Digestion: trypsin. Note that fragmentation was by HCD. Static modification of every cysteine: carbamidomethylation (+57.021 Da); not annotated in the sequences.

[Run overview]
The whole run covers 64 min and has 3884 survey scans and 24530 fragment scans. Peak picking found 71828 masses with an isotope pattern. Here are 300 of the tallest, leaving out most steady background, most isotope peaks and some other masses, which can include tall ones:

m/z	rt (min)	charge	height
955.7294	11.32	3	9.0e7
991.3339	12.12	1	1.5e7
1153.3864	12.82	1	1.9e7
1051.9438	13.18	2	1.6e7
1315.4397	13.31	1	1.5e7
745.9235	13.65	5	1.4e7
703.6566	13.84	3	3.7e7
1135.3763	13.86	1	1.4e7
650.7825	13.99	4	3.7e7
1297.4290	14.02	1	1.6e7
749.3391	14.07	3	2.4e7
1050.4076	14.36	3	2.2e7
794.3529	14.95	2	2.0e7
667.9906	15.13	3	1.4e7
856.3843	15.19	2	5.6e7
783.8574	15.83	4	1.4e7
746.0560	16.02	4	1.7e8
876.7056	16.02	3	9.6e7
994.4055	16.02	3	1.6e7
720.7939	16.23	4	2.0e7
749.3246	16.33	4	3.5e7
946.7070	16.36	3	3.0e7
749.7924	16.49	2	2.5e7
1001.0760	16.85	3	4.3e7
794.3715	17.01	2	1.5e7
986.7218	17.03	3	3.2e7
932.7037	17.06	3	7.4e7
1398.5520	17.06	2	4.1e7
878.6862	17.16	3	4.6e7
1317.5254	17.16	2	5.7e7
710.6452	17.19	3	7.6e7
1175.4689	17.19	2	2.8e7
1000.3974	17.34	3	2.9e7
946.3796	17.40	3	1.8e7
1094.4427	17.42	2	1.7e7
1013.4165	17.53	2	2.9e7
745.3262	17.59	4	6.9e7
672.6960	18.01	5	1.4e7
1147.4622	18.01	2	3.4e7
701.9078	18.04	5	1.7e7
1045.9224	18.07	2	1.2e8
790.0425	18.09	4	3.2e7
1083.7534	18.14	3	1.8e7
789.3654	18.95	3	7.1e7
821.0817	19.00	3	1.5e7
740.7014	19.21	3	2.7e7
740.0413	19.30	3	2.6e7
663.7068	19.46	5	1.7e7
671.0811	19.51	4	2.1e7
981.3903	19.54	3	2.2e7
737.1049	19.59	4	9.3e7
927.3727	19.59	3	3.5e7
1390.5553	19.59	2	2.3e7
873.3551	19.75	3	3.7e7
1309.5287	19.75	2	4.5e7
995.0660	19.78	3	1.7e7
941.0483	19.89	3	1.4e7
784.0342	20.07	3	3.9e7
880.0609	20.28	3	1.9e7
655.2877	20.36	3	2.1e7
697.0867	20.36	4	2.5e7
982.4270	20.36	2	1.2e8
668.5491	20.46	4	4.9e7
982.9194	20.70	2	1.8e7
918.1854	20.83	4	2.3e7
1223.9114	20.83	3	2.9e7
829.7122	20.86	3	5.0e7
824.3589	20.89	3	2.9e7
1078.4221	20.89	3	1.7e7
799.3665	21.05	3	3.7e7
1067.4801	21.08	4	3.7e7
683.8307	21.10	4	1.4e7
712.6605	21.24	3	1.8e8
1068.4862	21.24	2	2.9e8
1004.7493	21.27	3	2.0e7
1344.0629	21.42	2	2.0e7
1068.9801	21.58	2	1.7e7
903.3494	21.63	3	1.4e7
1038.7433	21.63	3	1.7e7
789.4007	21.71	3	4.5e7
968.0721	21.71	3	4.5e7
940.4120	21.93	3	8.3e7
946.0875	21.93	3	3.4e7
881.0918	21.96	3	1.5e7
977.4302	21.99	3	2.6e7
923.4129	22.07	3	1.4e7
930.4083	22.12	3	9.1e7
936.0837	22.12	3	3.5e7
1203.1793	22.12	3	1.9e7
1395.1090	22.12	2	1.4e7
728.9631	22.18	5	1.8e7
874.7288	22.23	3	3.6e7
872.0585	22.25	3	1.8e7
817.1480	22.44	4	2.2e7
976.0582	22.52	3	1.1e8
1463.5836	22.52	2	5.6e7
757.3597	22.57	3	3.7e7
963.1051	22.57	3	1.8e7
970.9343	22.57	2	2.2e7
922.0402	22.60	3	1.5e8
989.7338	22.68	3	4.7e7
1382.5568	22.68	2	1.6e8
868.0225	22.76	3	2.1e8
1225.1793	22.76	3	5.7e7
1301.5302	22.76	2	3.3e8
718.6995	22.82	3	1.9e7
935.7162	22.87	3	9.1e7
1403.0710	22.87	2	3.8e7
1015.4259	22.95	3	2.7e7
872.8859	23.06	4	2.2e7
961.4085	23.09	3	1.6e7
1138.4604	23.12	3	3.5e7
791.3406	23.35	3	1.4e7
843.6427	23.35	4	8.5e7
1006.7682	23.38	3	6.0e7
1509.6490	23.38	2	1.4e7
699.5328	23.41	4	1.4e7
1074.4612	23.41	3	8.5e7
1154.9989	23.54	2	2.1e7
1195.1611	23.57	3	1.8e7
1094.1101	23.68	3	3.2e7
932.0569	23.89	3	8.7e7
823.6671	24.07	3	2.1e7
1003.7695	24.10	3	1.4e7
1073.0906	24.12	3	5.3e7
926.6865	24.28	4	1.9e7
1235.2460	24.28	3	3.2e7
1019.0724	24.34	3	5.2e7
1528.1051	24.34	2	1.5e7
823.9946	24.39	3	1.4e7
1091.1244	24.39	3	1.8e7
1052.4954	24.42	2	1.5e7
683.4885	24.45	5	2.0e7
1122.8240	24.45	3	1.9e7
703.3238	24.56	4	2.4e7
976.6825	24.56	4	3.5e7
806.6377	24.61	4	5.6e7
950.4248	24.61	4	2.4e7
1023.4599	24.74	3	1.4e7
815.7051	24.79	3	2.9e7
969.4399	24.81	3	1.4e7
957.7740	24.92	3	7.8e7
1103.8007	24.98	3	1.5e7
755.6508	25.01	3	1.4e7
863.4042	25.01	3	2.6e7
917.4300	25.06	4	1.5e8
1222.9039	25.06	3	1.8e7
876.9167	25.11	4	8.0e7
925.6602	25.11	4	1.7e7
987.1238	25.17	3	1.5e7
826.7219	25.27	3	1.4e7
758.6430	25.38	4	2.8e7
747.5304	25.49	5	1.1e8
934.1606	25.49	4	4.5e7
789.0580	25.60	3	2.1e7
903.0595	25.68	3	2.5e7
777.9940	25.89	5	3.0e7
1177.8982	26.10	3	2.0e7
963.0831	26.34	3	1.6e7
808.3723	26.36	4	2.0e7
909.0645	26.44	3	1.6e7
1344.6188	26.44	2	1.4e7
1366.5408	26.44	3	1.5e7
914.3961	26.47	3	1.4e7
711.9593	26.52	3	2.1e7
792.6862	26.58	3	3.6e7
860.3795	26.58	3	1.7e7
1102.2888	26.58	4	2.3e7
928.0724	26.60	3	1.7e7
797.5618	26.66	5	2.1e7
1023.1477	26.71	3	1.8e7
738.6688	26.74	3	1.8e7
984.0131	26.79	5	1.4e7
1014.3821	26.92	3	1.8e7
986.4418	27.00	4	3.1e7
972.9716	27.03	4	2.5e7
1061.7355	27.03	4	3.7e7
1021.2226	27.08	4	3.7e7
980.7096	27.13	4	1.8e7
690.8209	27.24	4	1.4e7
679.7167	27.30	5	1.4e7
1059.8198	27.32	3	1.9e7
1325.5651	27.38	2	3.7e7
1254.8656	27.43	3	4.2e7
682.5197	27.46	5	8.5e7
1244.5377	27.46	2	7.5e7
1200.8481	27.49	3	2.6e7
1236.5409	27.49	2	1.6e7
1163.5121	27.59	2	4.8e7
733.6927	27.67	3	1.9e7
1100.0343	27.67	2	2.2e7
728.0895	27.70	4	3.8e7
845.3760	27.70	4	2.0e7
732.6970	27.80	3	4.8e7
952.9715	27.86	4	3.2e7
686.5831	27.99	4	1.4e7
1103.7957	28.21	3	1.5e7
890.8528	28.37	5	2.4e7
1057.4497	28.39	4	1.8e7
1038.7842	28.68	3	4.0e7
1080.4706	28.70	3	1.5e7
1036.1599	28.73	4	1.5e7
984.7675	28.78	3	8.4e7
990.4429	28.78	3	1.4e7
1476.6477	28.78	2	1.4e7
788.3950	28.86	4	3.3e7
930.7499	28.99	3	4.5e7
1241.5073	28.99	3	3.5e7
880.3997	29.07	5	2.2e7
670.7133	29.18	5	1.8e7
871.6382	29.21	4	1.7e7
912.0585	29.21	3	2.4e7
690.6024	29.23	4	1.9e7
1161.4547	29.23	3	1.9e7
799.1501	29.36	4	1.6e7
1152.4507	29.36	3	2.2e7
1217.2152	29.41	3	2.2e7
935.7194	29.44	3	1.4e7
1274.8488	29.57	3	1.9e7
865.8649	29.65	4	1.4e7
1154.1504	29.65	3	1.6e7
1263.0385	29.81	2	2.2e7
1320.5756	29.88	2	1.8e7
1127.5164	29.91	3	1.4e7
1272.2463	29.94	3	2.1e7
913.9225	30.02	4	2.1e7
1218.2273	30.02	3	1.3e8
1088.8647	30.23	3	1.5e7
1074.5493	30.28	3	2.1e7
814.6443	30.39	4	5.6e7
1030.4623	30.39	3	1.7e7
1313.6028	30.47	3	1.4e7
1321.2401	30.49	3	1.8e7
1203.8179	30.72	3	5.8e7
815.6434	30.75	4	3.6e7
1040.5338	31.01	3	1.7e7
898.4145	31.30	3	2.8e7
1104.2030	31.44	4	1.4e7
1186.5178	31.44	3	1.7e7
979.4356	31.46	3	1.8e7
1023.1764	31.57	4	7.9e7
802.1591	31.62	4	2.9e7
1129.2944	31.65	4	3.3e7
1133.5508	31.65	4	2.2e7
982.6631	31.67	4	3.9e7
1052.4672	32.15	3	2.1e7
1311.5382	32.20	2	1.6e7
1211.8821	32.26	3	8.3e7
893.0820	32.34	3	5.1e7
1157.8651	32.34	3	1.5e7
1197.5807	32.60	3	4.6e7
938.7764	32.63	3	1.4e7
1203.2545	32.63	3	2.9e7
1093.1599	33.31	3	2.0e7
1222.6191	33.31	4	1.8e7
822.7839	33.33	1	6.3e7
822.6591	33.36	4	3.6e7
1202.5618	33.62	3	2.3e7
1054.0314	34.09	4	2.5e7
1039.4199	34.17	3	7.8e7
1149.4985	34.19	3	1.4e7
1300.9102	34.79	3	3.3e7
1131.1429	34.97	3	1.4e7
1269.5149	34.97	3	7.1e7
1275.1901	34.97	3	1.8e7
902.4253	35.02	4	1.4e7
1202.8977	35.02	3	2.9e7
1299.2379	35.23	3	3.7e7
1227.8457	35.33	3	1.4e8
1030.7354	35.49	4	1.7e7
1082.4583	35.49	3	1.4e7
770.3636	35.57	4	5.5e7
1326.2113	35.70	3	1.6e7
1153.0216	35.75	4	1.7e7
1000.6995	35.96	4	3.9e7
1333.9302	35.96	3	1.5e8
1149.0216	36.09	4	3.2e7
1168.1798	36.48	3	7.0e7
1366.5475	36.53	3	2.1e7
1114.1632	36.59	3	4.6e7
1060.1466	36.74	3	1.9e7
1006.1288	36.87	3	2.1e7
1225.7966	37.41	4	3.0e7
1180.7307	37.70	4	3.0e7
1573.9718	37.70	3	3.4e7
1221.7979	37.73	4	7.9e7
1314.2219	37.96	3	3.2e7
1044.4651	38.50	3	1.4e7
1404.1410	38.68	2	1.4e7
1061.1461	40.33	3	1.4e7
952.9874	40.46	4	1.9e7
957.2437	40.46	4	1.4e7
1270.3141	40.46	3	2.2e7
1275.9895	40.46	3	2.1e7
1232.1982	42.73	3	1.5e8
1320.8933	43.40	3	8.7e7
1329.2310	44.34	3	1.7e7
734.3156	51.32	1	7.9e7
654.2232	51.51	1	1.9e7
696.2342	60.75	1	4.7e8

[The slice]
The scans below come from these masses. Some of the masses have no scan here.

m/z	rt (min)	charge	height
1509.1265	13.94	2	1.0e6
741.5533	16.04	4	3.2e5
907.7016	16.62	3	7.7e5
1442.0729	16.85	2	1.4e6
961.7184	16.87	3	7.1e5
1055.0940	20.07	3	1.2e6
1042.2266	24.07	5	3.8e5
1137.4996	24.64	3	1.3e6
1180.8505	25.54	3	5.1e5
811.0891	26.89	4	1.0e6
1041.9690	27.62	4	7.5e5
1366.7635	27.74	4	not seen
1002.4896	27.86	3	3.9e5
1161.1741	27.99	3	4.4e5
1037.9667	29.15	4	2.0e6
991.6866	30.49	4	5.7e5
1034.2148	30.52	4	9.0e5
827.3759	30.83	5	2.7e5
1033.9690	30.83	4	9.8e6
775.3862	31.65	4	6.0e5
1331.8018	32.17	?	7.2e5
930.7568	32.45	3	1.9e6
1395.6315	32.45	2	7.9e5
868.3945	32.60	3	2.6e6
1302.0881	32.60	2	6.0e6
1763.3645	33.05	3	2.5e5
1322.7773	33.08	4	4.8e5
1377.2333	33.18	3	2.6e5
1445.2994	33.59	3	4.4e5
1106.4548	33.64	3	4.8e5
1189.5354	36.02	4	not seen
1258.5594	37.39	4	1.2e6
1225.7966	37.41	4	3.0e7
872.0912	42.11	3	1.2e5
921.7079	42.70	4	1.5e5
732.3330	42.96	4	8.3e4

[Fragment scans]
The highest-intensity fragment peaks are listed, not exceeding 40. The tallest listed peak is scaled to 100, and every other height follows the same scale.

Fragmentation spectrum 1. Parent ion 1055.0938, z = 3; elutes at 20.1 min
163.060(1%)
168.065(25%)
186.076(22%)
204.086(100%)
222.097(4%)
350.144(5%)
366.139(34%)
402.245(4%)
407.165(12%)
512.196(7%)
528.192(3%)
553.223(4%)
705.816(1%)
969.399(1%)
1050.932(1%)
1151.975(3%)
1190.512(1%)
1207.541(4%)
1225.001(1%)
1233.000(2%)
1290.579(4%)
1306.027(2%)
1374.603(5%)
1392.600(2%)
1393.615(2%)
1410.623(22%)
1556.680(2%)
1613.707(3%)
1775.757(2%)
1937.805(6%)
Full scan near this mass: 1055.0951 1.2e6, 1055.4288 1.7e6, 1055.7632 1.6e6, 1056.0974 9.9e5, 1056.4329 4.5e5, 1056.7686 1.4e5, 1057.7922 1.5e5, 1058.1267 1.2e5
Best hit: no confident match

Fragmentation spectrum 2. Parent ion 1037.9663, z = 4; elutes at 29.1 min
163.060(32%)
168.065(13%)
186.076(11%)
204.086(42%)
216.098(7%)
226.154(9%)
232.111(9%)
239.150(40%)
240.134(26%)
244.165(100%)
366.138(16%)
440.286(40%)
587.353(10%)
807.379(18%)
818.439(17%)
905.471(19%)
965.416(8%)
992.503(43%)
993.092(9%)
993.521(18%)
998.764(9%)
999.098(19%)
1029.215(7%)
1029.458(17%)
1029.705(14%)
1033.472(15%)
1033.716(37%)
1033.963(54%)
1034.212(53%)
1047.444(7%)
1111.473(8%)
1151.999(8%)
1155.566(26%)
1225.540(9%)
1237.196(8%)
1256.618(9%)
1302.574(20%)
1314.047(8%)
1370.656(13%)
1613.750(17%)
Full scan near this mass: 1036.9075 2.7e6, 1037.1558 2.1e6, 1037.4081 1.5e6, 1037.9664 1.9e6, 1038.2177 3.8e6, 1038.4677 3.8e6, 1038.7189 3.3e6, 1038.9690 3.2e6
Best hit: QKPATETSM(+15.99)NTASHSLCEQTMVNSENTYSSGSSFPVPK
Certainty: 0.30
Other contenders: QKPATETSMNTASHSLCEQTM(+15.99)VNSENTYSSGSSFPVPK (prob. 0.30); none of these (prob. 0.40)
The site of the modification is ambiguous.
Peak annotations for the first candidate:
- y2, 244.165
- y4, 440.286
- y5, 587.353
- y8, 818.439
- y9, 905.471
- y10, 992.503
- y11, 1155.566
- y12, 1256.618
- y13, 1370.656
- b27(3+), 998.764
- b34(3+), 1237.196
- b36(3+), 1302.574
- y2-H2O, 226.154
- b2-H2O, 239.150
- b2-NH3, 240.134
- precursor-H2O(4+), 1033.472
- precursor-NH3(4+), 1033.716
- int NT, 216.098
- b27(3+)+i, 999.098
- precursor-NH3(4+)+i, 1033.963
- precursor-NH3(4+)+2i, 1034.212

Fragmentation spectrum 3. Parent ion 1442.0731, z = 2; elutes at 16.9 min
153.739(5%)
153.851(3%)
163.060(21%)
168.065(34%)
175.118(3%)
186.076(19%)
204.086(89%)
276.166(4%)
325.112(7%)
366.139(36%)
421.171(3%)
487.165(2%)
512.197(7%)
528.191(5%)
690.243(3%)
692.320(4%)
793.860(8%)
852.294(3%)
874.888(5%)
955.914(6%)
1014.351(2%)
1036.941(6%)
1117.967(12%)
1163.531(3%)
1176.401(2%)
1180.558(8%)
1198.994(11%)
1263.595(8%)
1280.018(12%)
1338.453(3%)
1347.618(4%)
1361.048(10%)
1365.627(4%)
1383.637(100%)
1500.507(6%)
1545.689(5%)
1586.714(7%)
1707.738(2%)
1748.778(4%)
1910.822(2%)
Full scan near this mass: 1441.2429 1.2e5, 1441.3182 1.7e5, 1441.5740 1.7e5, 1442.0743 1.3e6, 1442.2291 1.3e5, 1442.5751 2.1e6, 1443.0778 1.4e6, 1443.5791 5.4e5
Best hit: YEQLQNETR with an N-glycan of about 1703 Da, composition not settled
Certainty: 0.90
Peak annotations:
- y1, 175.118
- y2, 276.166
- b3, 421.171
- HexNAc-2H2O oxonium, 168.065
- HexNAc-H2O oxonium, 186.076
- HexNAc oxonium, 204.086
- HexHexNAc oxonium, 366.139
- Hex2HexNAc oxonium, 528.191
- Y1(2+), 692.320
- Y2(2+), 793.860
- Y3(2+), 874.888
- Y4(2+), 955.914
- Y5(2+), 1036.941
- Y0, 1180.558
- Y1, 1383.637
- Y2, 1586.714
- Y3, 1748.778
- Y4, 1910.822

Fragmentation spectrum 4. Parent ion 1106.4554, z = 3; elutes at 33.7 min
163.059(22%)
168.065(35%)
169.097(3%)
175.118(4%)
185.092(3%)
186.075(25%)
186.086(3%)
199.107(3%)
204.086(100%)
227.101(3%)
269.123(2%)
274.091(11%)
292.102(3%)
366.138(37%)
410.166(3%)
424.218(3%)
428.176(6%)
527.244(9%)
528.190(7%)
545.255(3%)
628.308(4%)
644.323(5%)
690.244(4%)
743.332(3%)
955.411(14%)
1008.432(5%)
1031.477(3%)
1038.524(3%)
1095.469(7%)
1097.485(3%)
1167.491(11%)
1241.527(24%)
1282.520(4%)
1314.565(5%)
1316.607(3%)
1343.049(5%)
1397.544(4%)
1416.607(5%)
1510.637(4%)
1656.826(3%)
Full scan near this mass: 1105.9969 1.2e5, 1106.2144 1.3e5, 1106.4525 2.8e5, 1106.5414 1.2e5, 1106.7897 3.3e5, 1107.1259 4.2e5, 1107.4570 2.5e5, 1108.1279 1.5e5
Best hit: NATYGYVLDDPDPDDGFNYK carrying about 1038 Da of N-glycan of unsettled composition
Certainty: 0.90
Peak annotations:
- y3, 424.218
- y5, 628.308
- y6, 743.332
- y8, 955.411
- y10, 1167.491
- y11, 1282.520
- y12, 1397.544
- y13, 1510.637
- b2, 186.086
- b3-H2O, 269.123
- b10-NH3, 1095.469
- HexNAc-2H2O oxonium, 168.065
- HexNAc-H2O oxonium, 186.075
- HexNAc oxonium, 204.086
- HexHexNAc oxonium, 366.138
- Hex2HexNAc oxonium, 528.190
- Y1(2+), 1241.527
- Y1+Fuc(2+), 1314.565

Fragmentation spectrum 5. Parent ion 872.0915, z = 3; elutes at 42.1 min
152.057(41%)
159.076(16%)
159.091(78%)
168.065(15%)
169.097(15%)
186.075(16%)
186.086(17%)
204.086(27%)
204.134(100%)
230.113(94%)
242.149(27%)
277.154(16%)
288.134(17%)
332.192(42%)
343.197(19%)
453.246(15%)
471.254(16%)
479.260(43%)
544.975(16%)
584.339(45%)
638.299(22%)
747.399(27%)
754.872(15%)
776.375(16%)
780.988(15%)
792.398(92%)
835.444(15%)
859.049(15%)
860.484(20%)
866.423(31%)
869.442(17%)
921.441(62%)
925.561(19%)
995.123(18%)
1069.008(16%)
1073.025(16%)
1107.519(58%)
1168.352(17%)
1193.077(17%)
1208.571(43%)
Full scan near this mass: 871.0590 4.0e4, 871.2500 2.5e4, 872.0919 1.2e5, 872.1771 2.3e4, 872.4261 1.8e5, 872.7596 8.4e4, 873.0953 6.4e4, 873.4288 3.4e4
Best hit: TQLGAIYIDASCLTWEGQQFQGK
Certainty: 0.99
Peak annotations:
- y2, 204.134
- y3, 332.192
- y4, 479.260
- y7, 792.398
- y8, 921.441
- y9, 1107.519
- y10, 1208.571
- y21(2+), 1193.077
- b2, 230.113
- b3, 343.197
- b5, 471.254
- b6, 584.339
- b7, 747.399
- b8, 860.484
- b5-H2O, 453.246
- int AS, 159.076
- int GQ, 186.086
- int QL, 242.149
- int IY, 277.154
- int TW, 288.134
- imm(W), 159.091

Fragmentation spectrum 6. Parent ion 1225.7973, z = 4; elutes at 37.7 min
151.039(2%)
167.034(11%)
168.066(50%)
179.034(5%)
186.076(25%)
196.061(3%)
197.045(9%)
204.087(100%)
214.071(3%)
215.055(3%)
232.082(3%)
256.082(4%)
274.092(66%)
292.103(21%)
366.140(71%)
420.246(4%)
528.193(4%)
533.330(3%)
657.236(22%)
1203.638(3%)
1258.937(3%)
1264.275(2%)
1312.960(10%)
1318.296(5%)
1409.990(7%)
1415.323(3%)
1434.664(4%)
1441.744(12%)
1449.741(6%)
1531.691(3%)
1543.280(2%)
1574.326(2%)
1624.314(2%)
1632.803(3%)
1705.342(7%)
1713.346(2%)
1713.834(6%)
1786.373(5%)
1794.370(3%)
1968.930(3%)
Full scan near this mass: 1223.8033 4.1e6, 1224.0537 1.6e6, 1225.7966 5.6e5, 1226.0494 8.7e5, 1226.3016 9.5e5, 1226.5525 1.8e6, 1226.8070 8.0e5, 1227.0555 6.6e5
Best hit: unassigned

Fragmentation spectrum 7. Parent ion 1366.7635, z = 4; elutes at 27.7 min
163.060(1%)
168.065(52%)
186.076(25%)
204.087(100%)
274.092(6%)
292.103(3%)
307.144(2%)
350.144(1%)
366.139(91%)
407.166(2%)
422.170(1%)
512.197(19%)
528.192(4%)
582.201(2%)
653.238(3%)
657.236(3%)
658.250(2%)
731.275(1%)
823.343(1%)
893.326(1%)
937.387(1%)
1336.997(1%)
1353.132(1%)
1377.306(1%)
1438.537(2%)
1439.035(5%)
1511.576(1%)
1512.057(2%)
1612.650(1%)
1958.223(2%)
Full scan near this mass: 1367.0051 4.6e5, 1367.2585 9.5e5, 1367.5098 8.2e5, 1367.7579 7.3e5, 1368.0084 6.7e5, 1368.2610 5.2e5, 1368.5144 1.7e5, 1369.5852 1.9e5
Best hit: CDYYGCNQTADDCLNGLACDCK plus an N-glycan near 2791 Da; its composition is open
Certainty: 0.90
Peak annotations:
- y2, 307.144
- y3, 422.170
- y4, 582.201
- y5, 653.238
- y7, 823.343
- y8, 937.387
- y14, 1612.650
- HexNAc-2H2O oxonium, 168.065
- HexNAc-H2O oxonium, 186.076
- HexNAc oxonium, 204.087
- HexHexNAc oxonium, 366.139
- HexHexNAcFuc oxonium, 512.197
- Hex2HexNAc oxonium, 528.192
- Y0(2+), 1336.997
- Y1(2+), 1438.537
- Y1(2+)+i, 1439.035

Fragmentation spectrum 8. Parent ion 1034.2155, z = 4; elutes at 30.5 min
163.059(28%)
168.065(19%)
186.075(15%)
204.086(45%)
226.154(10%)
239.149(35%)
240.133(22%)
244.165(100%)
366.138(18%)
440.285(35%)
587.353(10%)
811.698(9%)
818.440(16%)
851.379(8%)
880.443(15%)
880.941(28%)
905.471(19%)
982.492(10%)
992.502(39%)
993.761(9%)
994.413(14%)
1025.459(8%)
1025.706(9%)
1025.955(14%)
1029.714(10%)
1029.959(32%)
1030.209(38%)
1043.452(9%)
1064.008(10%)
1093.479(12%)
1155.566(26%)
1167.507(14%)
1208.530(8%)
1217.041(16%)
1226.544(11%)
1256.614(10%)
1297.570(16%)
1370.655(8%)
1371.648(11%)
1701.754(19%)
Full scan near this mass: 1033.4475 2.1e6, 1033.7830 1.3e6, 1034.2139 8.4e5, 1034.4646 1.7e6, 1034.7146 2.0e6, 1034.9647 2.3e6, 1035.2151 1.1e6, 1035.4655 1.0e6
Best hit: QKPATETSMNTASHSLCEQTMVN(+0.98)SENTYSSGSSFPVPK
Certainty: 0.65
Other contenders: QKPATETSMNTASHSLCEQTMVNSEN(+0.98)TYSSGSSFPVPK (prob. 0.20); none of these (prob. 0.15)
The site of the modification is ambiguous.
Peak annotations for the first candidate:
- y2, 244.165
- y4, 440.285
- y5, 587.353
- y8, 818.440
- y9, 905.471
- y10, 992.502
- y11, 1155.566
- y12, 1256.614
- y13, 1370.655
- y16, 1701.754
- y16(2+), 851.379
- b21(2+), 1167.507
- b22(2+), 1217.041
- b22(3+), 811.698
- b27(3+), 993.761
- b36(3+), 1297.570
- y2-H2O, 226.154
- b2-H2O, 239.149
- b2-NH3, 240.133
- b20-NH3(2+), 1093.479
- b22-NH3(2+), 1208.530
- precursor-H2O(4+), 1029.714
- precursor-NH3(4+), 1029.959
- precursor-NH3(4+)+i, 1030.209
- y13+i, 1371.648

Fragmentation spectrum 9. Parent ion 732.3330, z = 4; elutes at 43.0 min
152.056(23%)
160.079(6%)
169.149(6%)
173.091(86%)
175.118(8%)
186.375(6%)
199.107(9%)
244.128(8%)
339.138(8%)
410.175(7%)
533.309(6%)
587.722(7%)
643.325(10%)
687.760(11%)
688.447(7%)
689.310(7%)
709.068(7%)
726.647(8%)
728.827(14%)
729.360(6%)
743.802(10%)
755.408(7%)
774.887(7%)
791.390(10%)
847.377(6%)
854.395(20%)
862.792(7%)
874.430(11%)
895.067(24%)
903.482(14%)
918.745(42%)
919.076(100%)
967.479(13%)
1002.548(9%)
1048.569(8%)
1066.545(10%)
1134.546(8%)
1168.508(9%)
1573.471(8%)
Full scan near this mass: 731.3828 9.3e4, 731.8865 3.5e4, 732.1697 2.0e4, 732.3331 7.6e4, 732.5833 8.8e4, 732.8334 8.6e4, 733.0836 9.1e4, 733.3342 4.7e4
Best hit: TAAGSGHPTSCCSAAEIMAVLFFHTM(+15.99)R
Certainty: 0.90
Peak annotations:
- y1, 175.118
- y6, 854.395
- y7, 967.479
- y8, 1066.545
- y13(2+), 791.390
- y24(3+), 895.067
- y25(3+), 918.745
- b2, 173.091
- b3, 244.128
- y5-CH4SO, 643.325
- y5-H2O, 689.310
- y7-CH4SO, 903.482
- y8-CH4SO, 1002.548
- int PT, 199.107
- int GSGH, 339.138
- y25(3+)+i, 919.076

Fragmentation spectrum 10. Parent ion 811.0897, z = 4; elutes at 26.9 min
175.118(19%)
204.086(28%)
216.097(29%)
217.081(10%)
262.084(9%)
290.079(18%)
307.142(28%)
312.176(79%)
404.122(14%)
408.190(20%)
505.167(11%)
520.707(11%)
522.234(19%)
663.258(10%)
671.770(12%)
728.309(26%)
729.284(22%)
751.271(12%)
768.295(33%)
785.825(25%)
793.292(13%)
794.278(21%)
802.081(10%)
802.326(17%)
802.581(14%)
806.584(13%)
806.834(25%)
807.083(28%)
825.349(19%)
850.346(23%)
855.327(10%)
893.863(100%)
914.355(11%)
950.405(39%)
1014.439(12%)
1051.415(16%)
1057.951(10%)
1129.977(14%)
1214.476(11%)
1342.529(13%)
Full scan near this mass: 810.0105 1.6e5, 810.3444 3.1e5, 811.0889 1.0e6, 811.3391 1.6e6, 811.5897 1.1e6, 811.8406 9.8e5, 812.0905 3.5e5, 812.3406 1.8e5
Best hit: YGSSCNVSQGSSQLSELDQYHEQDDDHR
Certainty: 0.99
Peak annotations:
- y1, 175.118
- y2, 312.176
- y7, 914.355
- y8, 1051.415
- y10(2+), 671.770
- y11(2+), 729.284
- y12(2+), 785.825
- y13(2+), 850.346
- y14(2+), 893.863
- y15(2+), 950.405
- y16(2+), 1014.439
- y17(2+), 1057.951
- y19(2+), 1129.977
- y21(3+), 825.349
- b7, 768.295
- b8, 855.327
- b12, 1214.476
- b13, 1342.529
- y10-NH3(2+), 663.258
- b7-NH3, 751.271
- precursor-H2O(4+), 806.584
- precursor-NH3(4+), 806.834
- int SQ, 216.097
- int SE, 217.081
- precursor-NH3(4+)+i, 807.083

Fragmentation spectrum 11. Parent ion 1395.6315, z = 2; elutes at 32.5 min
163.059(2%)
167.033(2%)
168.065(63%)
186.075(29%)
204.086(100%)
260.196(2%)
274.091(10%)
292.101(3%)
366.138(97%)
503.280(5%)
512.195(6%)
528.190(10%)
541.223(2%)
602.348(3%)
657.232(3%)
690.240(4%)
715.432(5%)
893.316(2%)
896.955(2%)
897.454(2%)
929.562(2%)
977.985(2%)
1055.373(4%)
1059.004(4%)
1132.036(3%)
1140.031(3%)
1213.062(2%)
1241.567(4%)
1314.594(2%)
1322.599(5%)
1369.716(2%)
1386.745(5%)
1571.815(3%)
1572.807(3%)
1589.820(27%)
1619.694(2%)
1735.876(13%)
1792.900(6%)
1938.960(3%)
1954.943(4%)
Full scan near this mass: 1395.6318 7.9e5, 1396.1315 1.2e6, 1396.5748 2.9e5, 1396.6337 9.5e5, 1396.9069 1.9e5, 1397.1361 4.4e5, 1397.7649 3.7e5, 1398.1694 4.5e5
Best hit: EVNDTLLVNELK carrying about 1404 Da of N-glycan of unsettled composition
Certainty: 0.90
Peak annotations:
- y2, 260.196
- y4, 503.280
- y5, 602.348
- y6, 715.432
- y8, 929.562
- b5-H2O, 541.223
- HexNAc-2H2O oxonium, 168.065
- HexNAc-H2O oxonium, 186.075
- HexNAc oxonium, 204.086
- HexHexNAc oxonium, 366.138
- HexHexNAcFuc oxonium, 512.195
- Hex2HexNAc oxonium, 528.190
- Y2(2+), 896.955
- Y3(2+), 977.985
- Y4(2+), 1059.004
- Y5(2+), 1140.031
- Y0, 1386.745
- Y1, 1589.820
- Y1+Fuc, 1735.876
- Y2, 1792.900
- Y2+Fuc, 1938.960
- Y3, 1954.943
- Y2(2+)+i, 897.454

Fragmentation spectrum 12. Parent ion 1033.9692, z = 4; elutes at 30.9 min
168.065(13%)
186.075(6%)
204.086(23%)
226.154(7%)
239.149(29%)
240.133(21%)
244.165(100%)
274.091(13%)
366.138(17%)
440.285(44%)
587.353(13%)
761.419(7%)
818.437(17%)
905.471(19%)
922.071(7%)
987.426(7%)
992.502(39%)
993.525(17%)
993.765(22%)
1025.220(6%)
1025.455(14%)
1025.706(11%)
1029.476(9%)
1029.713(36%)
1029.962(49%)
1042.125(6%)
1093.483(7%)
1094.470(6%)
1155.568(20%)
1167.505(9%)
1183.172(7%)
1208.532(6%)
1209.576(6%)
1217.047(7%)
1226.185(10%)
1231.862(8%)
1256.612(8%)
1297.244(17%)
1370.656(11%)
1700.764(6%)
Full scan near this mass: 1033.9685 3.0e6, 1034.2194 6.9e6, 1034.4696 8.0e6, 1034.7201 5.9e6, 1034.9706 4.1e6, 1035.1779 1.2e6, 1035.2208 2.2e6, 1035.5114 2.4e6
Best hit: QKPATETSMNTASHSLCEQTMVNSENTYSSGSSFPVPK
Certainty: 0.90
Peak annotations:
- y2, 244.165
- y4, 440.285
- y5, 587.353
- y7, 761.419
- y8, 818.437
- y9, 905.471
- y10, 992.502
- y11, 1155.568
- y12, 1256.612
- y13, 1370.656
- y16, 1700.764
- b18(2+), 987.426
- b21(2+), 1167.505
- b22(2+), 1217.047
- b34(3+), 1231.862
- b36(3+), 1297.244
- y2-H2O, 226.154
- b2-H2O, 239.149
- b2-NH3, 240.133
- b20-NH3(2+), 1093.483
- b22-NH3(2+), 1208.532
- precursor-H2O(4+), 1029.476
- precursor-NH3(4+), 1029.713
- precursor-NH3(4+)+i, 1029.962

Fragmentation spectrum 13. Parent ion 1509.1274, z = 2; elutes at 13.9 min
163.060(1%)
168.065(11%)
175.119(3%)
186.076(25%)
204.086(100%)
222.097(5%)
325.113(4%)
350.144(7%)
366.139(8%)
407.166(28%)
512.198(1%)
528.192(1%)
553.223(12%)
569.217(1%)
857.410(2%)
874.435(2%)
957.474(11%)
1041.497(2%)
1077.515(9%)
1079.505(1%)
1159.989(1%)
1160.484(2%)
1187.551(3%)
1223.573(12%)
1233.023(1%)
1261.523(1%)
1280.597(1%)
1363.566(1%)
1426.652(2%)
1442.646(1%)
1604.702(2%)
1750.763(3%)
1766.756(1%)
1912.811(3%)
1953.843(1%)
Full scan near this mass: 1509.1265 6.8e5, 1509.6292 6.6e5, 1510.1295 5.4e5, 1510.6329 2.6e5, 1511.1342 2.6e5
Best hit: no reliable match

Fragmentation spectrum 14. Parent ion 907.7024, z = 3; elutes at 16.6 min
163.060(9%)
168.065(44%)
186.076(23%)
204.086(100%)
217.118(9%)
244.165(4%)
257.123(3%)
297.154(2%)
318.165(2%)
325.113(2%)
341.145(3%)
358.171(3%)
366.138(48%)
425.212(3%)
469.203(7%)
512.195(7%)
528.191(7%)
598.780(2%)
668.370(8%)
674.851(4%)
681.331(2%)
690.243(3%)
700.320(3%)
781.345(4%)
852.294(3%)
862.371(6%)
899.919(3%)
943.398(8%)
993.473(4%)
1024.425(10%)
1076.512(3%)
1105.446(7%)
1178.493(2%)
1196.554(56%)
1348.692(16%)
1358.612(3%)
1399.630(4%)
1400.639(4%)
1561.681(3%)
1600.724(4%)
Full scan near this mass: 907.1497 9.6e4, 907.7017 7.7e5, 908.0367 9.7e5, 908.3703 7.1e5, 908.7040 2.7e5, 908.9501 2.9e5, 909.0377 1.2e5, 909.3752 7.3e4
Best hit: unknown

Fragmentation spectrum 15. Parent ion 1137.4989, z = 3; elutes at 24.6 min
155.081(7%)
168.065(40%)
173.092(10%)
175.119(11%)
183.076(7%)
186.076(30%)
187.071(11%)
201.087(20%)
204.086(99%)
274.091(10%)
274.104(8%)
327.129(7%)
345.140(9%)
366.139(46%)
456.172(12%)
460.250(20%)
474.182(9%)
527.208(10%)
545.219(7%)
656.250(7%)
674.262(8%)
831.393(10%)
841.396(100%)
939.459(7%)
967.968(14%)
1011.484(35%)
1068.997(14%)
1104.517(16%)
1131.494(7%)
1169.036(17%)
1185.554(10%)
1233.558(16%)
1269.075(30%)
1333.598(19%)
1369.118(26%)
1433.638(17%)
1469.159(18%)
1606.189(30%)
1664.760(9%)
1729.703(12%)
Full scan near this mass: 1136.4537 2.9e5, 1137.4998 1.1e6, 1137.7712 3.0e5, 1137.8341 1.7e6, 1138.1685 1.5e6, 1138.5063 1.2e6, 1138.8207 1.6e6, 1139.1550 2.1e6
Best hit: EASGEAEAEAEEADSGPVPGGERPAGEGQGEPTSR
Certainty: 0.99
Peak annotations:
- y1, 175.119
- y4, 460.250
- y8, 831.393
- y12, 1185.554
- y17(2+), 841.396
- y19(2+), 939.459
- y20(2+), 967.968
- y21(2+), 1011.484
- y22(2+), 1068.997
- y23(2+), 1104.517
- y24(2+), 1169.036
- y25(2+), 1233.558
- y26(2+), 1269.075
- y27(2+), 1333.598
- y28(2+), 1369.118
- y29(2+), 1433.638
- y30(2+), 1469.159
- b2, 201.087
- b4, 345.140
- b5, 474.182
- b6, 545.219
- b7, 674.262
- b18, 1729.703
- y17-NH3, 1664.760
- b2-H2O, 183.076
- b4-H2O, 327.129
- b5-H2O, 456.172
- b6-H2O, 527.208
- b7-H2O, 656.250
- a2, 173.092
- precursor-H2O(3+), 1131.494
- int GP, 155.081
- int GE, 187.071
- int SGE, 274.104

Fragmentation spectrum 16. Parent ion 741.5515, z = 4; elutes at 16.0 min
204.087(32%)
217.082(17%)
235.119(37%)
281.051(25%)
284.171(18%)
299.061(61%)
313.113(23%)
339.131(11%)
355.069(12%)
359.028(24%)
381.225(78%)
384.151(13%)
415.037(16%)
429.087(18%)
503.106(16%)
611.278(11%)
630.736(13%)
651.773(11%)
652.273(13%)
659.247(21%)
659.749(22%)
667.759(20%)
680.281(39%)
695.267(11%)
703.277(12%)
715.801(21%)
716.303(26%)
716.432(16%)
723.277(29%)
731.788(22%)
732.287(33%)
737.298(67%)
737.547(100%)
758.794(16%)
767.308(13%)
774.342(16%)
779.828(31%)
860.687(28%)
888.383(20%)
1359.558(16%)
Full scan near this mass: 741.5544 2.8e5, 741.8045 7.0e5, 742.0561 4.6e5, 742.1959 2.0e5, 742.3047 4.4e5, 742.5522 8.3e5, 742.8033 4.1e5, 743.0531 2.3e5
Best hit: T(-18.01)DNAGDQHGGGGGGGGGAGAAGGGGGGENYDDPHK
Certainty: 0.20
Other contenders: TD(-18.01)NAGDQHGGGGGGGGGAGAAGGGGGGENYDDPHK (prob. 0.10); none of these (prob. 0.70)
The site of the modification is ambiguous.
Peak annotations for the first candidate:
- y2, 284.171
- y3, 381.225
- y5, 611.278
- y6, 774.342
- y7, 888.383
- y13(2+), 651.773
- y14, 1359.558
- y14(2+), 680.281
- y15(2+), 715.801
- y17(2+), 779.828
- y31(3+), 860.687
- b3, 313.113
- b4, 384.151
- b17(2+), 667.759
- b18(2+), 703.277
- b19(2+), 731.788
- b20(2+), 767.308
- b16-NH3(2+), 630.736
- b17-NH3(2+), 659.247
- b19-NH3(2+), 723.277
- b20-NH3(2+), 758.794
- precursor-NH3(4+), 737.298
- int PH, 235.119
- y13(2+)+i, 652.273
- b17-NH3(2+)+i, 659.749
- y15(2+)+i, 716.303
- b19(2+)+i, 732.287
- precursor-NH3(4+)+i, 737.547

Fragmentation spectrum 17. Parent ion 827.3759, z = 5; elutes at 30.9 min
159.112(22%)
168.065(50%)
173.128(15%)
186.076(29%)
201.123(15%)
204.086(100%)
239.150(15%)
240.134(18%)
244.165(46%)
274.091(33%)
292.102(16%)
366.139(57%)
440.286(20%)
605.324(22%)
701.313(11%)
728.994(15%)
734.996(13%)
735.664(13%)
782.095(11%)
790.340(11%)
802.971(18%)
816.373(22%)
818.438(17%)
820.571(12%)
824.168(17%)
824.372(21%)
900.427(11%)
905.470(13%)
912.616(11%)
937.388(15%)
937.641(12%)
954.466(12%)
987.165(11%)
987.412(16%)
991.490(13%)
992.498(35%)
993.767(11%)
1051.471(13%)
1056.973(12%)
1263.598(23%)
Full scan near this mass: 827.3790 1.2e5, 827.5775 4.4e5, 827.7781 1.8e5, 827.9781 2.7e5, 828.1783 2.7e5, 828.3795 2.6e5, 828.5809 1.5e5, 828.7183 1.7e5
The same neutral mass as scan 12, at another charge and at about the same time. Shared peaks include that scan's y2, y4, y8, y9 and y10.
Best hit: QKPATETSMNTASHSLCEQTMVNSENTYSSGSSFPVPK
Certainty: 0.60
Other contenders: none of these (prob. 0.40)
Peak annotations:
- y2, 244.165
- y4, 440.286
- y8, 818.438
- y9, 905.470
- y10, 992.498
- y17(2+), 900.427
- b19(2+), 1051.471
- b19(3+), 701.313
- b20(3+), 734.996
- b2-H2O, 239.150
- b2-NH3, 240.134

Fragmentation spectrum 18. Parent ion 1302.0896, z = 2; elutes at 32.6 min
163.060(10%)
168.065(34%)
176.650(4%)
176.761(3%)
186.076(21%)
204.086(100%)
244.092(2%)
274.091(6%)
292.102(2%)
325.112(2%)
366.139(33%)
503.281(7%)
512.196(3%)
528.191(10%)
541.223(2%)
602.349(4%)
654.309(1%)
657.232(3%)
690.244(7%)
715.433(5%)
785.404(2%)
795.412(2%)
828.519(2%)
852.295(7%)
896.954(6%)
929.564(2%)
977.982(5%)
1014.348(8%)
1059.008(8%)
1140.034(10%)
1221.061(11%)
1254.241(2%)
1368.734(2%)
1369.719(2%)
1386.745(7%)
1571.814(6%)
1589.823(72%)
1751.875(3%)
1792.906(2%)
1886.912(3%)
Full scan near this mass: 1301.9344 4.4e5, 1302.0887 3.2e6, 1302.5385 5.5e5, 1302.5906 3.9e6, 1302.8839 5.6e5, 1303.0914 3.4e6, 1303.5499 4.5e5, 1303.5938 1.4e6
Best hit: EVNDTLLVNELK, glycosylated (about 1216 Da of glycan, composition uncertain)
Certainty: 0.90
Peak annotations:
- y4, 503.281
- y5, 602.349
- y6, 715.433
- y7, 828.519
- y8, 929.564
- b7, 785.404
- b5-H2O, 541.223
- b6-H2O, 654.309
- HexNAc-2H2O oxonium, 168.065
- HexNAc-H2O oxonium, 186.076
- HexNAc oxonium, 204.086
- HexHexNAc oxonium, 366.139
- Hex2HexNAc oxonium, 528.191
- Y1(2+), 795.412
- Y2(2+), 896.954
- Y3(2+), 977.982
- Y4(2+), 1059.008
- Y5(2+), 1140.034
- Y0, 1386.745
- Y1, 1589.823
- Y2, 1792.906
- int NE, 244.092

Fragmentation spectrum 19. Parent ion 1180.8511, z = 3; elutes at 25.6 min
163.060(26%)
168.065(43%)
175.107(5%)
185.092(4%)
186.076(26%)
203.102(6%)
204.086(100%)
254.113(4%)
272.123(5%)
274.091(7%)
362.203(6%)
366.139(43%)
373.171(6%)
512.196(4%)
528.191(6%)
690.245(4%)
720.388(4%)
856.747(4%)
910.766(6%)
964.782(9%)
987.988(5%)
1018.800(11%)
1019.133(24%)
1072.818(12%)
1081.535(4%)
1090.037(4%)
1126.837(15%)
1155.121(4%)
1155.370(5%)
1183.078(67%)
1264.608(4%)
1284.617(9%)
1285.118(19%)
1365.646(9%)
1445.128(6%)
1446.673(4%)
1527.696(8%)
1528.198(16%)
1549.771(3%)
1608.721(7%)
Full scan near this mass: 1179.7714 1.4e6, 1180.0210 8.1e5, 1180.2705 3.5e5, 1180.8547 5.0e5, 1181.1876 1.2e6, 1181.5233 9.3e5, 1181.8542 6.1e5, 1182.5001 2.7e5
Best hit: no confident match

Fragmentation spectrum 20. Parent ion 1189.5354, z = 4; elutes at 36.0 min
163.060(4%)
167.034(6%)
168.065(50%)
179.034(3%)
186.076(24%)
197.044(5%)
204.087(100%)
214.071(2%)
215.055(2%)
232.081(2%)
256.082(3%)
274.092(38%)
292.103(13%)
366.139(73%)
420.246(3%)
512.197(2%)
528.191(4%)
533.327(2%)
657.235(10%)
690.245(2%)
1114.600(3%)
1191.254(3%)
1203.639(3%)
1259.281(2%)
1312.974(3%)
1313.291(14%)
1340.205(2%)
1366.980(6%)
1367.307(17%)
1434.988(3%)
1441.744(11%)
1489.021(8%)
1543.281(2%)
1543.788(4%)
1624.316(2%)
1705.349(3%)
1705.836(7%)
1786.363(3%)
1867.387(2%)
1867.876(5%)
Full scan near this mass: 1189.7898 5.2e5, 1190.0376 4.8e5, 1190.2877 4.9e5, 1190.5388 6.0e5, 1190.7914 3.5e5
Best hit: unidentified

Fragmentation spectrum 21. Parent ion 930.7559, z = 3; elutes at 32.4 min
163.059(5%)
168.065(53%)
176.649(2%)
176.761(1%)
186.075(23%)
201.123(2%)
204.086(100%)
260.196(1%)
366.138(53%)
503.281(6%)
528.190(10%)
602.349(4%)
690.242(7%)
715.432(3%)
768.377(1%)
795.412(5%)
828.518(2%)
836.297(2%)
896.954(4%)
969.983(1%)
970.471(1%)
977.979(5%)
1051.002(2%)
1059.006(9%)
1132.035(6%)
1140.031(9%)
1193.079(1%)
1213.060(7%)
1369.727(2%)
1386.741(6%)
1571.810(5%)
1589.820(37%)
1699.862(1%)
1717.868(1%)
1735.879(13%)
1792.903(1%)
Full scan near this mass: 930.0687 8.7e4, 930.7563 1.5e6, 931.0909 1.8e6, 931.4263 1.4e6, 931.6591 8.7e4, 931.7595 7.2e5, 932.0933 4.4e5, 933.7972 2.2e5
Best hit: EVN(+1403.51)DTLLVNELK
Certainty: 0.90
Peak annotations:
- y2, 260.196
- y4, 503.281
- y5, 602.349
- y6, 715.432
- y7, 828.518
- b7-NH3, 768.377
- a2, 201.123
- HexNAc-2H2O oxonium, 168.065
- HexNAc-H2O oxonium, 186.075
- HexNAc oxonium, 204.086
- HexHexNAc oxonium, 366.138
- Hex2HexNAc oxonium, 528.190
- Y1(2+), 795.412
- Y2(2+), 896.954
- Y2+Fuc(2+), 969.983
- Y3(2+), 977.979
- Y4(2+), 1059.006
- Y5(2+), 1140.031
- Y0, 1386.741
- Y1, 1589.820
- Y1+Fuc, 1735.879
- Y2, 1792.903

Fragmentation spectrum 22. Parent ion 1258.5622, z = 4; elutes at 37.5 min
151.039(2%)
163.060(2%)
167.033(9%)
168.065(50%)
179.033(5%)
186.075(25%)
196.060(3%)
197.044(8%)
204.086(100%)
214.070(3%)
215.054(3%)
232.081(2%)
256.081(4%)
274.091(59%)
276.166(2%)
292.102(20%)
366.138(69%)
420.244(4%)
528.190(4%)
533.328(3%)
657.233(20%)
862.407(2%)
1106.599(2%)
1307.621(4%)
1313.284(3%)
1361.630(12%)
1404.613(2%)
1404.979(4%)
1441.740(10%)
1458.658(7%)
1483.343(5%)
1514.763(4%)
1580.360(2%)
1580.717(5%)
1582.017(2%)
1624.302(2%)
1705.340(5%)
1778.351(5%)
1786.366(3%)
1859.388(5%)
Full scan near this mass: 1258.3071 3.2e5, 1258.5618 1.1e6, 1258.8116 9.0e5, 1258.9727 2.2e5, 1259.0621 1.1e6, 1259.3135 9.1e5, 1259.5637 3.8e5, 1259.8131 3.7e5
Best hit: unknown

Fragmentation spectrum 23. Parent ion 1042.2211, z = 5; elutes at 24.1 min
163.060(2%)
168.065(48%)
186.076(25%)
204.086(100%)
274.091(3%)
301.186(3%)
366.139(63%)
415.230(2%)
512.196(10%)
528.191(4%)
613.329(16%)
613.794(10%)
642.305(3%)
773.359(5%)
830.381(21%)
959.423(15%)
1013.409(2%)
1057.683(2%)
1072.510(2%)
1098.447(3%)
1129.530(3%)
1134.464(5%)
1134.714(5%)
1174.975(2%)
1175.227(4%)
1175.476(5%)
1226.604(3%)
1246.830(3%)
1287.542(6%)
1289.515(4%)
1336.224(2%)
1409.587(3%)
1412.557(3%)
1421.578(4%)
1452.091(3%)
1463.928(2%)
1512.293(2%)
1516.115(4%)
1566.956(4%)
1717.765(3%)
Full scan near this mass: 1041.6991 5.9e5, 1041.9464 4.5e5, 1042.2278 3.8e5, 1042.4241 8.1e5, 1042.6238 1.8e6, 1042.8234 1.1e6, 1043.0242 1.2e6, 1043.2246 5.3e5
Best hit: YADAGHVCHLCHPNCTYGCTGPGLEGCPTNGPK, glycosylated (about 1550 Da of glycan, composition uncertain)
Certainty: 0.90
Peak annotations:
- y3, 301.186
- y4, 415.230
- y6, 613.329
- y7, 773.359
- y8, 830.381
- y9, 959.423
- y10, 1072.510
- y11, 1129.530
- y12(2+), 613.794
- y13(2+), 642.305
- b12, 1421.578
- HexNAc-2H2O oxonium, 168.065
- HexNAc-H2O oxonium, 186.076
- HexNAc oxonium, 204.086
- HexHexNAc oxonium, 366.139
- HexHexNAcFuc oxonium, 512.196
- Hex2HexNAc oxonium, 528.191
- Y1(3+), 1287.542
- Y1+Fuc(3+), 1336.224

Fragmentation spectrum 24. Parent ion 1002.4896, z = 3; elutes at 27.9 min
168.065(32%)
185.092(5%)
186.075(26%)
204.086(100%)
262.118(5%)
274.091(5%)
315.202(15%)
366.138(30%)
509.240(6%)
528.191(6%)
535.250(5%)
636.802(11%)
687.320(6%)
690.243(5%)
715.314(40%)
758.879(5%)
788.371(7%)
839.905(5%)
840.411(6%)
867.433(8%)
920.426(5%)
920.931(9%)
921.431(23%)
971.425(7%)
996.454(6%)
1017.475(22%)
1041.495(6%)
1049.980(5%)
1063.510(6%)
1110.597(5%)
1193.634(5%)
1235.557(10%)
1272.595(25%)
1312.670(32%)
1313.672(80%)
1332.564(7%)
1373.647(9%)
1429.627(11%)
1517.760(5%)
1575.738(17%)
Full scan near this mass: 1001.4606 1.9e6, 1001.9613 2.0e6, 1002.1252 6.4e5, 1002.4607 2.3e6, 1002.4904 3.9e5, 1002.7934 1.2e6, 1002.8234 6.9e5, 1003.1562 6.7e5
Best hit: STAALTSQTGSSSGPVTVTPSAPGTTTCQPR
Certainty: 0.60
Other contenders: none of these (prob. 0.40)
Peak annotations:
- y8, 920.426
- y9, 1017.475
- y9(2+), 509.240
- y12, 1272.595
- y12(2+), 636.802
- y13, 1373.647
- y13(2+), 687.320

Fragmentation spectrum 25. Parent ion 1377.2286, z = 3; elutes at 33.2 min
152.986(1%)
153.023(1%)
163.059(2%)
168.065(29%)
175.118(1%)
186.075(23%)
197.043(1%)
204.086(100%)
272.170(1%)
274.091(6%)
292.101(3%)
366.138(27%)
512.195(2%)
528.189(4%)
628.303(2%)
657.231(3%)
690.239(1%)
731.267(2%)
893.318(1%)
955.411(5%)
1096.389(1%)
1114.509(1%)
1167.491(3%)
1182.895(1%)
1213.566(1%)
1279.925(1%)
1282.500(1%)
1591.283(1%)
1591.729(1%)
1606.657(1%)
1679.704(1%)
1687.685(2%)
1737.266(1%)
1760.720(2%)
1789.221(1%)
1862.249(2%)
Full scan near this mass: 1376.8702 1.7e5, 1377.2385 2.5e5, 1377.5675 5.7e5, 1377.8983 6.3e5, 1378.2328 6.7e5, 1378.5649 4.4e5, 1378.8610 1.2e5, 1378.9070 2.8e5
Best hit: not identified

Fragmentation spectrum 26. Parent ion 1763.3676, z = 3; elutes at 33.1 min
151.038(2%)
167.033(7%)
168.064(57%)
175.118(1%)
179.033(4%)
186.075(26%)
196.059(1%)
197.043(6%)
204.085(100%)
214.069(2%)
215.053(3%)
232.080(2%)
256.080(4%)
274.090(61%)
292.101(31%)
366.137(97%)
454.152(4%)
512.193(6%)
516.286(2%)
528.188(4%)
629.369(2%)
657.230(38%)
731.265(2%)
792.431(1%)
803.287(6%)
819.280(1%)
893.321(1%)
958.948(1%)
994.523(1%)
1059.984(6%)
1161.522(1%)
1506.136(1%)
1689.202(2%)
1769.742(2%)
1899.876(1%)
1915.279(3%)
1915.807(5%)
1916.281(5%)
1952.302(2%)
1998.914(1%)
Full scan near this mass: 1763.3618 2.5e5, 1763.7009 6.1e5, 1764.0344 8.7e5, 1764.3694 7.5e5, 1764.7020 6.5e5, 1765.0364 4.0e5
Best hit: QDQCIYN(+3372.19)TTYLNVQR
Certainty: 0.90
Peak annotations:
- y1, 175.118
- y4, 516.286
- y5, 629.369
- y6, 792.431
- y8, 994.523
- HexNAc-2H2O oxonium, 168.064
- HexNAc-H2O oxonium, 186.075
- HexNAc oxonium, 204.085
- NeuAc-H2O oxonium, 274.090
- NeuAc oxonium, 292.101
- HexHexNAc oxonium, 366.137
- HexHexNAcFuc oxonium, 512.193
- Hex2HexNAc oxonium, 528.188
- HexHexNAcNeuAc oxonium, 657.230
- Y1(2+), 1059.984
- Y2(2+), 1161.522

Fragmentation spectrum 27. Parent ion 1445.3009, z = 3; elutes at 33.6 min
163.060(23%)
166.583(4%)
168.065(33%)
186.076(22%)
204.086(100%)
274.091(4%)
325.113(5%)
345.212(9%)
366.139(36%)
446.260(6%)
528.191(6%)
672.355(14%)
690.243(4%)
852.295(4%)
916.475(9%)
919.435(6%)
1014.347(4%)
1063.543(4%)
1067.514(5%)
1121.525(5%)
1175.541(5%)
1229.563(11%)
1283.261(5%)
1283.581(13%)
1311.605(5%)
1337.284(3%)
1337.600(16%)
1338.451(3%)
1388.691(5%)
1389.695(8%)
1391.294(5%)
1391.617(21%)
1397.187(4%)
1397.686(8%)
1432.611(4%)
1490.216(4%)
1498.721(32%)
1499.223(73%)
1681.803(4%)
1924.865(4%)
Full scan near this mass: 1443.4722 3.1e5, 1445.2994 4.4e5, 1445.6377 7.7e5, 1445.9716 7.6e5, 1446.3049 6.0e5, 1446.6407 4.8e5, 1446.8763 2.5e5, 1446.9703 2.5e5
Best hit: VFKPPSSTEALNDSQEFPFPETPTK plus an N-glycan near 1541 Da; its composition is open
Certainty: 0.90
Peak annotations:
- y3, 345.212
- y4, 446.260
- y6, 672.355
- y8, 916.475
- y9, 1063.543
- HexNAc-2H2O oxonium, 168.065
- HexNAc-H2O oxonium, 186.076
- HexNAc oxonium, 204.086
- HexHexNAc oxonium, 366.139
- Hex2HexNAc oxonium, 528.191
- Y0(2+), 1397.187
- Y1(2+), 1498.721
- Y0(2+)+i, 1397.686
- Y1(2+)+i, 1499.223

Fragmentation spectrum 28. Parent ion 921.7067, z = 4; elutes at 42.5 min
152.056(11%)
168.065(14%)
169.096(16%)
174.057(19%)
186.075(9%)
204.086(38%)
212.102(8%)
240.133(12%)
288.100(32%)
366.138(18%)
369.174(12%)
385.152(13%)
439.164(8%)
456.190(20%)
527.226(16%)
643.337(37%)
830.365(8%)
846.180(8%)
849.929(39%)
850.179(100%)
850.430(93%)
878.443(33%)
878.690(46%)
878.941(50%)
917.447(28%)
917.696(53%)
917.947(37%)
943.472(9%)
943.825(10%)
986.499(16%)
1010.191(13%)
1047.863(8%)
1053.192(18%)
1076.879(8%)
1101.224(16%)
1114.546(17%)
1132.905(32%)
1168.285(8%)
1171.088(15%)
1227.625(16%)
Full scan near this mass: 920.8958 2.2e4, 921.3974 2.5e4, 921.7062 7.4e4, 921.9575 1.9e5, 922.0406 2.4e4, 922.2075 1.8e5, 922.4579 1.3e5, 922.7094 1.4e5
Best hit: (+42.01)-MNPAAEAEFNILLATDSYKVTHYKQYPPNTSK
Certainty: 0.90
Peak annotations:
- y6, 643.337
- y19(2+), 1114.546
- y20(2+), 1171.088
- y21(2+), 1227.625
- y25(3+), 986.499
- y27(3+), 1053.192
- y28(3+), 1076.879
- y30(3+), 1132.905
- y30(4+), 849.929
- y31(4+), 878.443
- b1, 174.057
- b2, 288.100
- b3, 385.152
- b4, 456.190
- b5, 527.226
- b24(3+), 917.447
- b4-NH3, 439.164
- int PAA, 240.133
- int PAAE, 369.174
- y30(4+)+i, 850.179
- y30(4+)+2i, 850.430
- y31(4+)+i, 878.690
- y31(4+)+2i, 878.941

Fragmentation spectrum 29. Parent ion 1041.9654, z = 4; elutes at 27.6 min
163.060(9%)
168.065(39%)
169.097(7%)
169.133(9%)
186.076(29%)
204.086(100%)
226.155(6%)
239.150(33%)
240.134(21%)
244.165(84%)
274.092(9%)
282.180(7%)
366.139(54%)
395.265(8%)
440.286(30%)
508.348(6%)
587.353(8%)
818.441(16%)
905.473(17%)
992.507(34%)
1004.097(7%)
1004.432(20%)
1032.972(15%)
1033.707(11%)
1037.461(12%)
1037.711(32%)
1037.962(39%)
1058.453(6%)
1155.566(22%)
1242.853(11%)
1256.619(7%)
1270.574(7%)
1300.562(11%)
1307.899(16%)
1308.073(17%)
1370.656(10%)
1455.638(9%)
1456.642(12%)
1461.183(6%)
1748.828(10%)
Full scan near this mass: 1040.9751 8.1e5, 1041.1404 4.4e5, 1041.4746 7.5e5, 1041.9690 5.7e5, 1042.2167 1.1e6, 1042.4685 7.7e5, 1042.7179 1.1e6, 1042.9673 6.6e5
Relative to scan 12, this peptide measures about 31.98 Da heavier. The peaks in common include that scan's y4, y5, y8, y9, y10, y11, y12 and y13. Shifted by that mass, divided by the ion's charge: that scan's b36(3+) to 1307.899.
Best hit: QKPATETSM(+15.99)NTASHSLCEQTM(+15.99)VNSENTYSSGSSFPVPK
Certainty: 0.60
Other contenders: none of these (prob. 0.40)
Peak annotations:
- y2, 244.165
- y4, 440.286
- y5, 587.353
- y8, 818.441
- y9, 905.473
- y10, 992.507
- y11, 1155.566
- y12, 1256.619
- y13, 1370.656
- b27(3+), 1004.097
- b28(3+), 1058.453
- b36(3+), 1307.899
- y2-H2O, 226.155
- b2-H2O, 239.150
- b2-NH3, 240.134
- b3-NH3(2+), 169.097
- precursor-H2O(4+), 1037.461
- precursor-NH3(4+), 1037.711
- b27(3+)+i, 1004.432
- precursor-NH3(4+)+i, 1037.962

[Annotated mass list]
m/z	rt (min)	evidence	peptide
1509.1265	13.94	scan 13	unlabelled
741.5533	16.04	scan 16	T(-18.01)DNAGDQHGGGGGGGGGAGAAGGGGGGENYDDPHK (only a guess)
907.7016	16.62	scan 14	unlabelled
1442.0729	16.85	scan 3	YEQLQNETR with an N-glycan of about 1703 Da, composition not settled
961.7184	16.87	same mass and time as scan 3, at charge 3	YEQLQNETR with an N-glycan of about 1703 Da, composition not settled
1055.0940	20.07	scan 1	unlabelled
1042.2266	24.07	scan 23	YADAGHVCHLCHPNCTYGCTGPGLEGCPTNGPK with an N-glycan of about 1550 Da, composition not settled
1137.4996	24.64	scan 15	EASGEAEAEAEEADSGPVPGGERPAGEGQGEPTSR
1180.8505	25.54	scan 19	unlabelled
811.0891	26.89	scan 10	YGSSCNVSQGSSQLSELDQYHEQDDDHR
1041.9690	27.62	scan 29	QKPATETSM(+15.99)NTASHSLCEQTM(+15.99)VNSENTYSSGSSFPVPK (uncertain)
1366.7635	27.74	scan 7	CDYYGCNQTADDCLNGLACDCK with an N-glycan of about 2791 Da, composition not settled
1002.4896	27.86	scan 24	STAALTSQTGSSSGPVTVTPSAPGTTTCQPR (uncertain)
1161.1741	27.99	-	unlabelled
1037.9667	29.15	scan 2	QKPATETSM(+15.99)NTASHSLCEQTMVNSENTYSSGSSFPVPK (only a guess)
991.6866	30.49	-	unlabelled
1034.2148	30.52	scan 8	QKPATETSMNTASHSLCEQTMVN(+0.98)SENTYSSGSSFPVPK (site uncertain)
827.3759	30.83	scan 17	QKPATETSMNTASHSLCEQTMVNSENTYSSGSSFPVPK (uncertain)
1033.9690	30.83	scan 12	QKPATETSMNTASHSLCEQTMVNSENTYSSGSSFPVPK
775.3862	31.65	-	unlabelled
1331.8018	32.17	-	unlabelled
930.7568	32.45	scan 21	EVN(+1403.51)DTLLVNELK
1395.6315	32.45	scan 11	EVNDTLLVNELK, glycosylated (about 1404 Da of glycan, composition uncertain)
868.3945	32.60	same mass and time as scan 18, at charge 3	EVNDTLLVNELK carrying about 1216 Da of N-glycan of unsettled composition
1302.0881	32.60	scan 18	EVNDTLLVNELK plus an N-glycan near 1216 Da; its composition is open
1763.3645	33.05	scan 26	QDQCIYN(+3372.19)TTYLNVQR
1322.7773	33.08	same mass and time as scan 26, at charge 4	QDQCIYN(+3372.19)TTYLNVQR
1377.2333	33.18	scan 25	unlabelled
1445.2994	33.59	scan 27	VFKPPSSTEALNDSQEFPFPETPTK carrying about 1541 Da of N-glycan of unsettled composition
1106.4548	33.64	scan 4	NATYGYVLDDPDPDDGFNYK carrying about 1038 Da of N-glycan of unsettled composition
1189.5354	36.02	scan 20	unlabelled
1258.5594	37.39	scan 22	unlabelled
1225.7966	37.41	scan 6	unlabelled
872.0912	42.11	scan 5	TQLGAIYIDASCLTWEGQQFQGK
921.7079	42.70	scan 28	(+42.01)-MNPAAEAEFNILLATDSYKVTHYKQYPPNTSK
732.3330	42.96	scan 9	TAAGSGHPTSCCSAAEIMAVLFFHTM(+15.99)R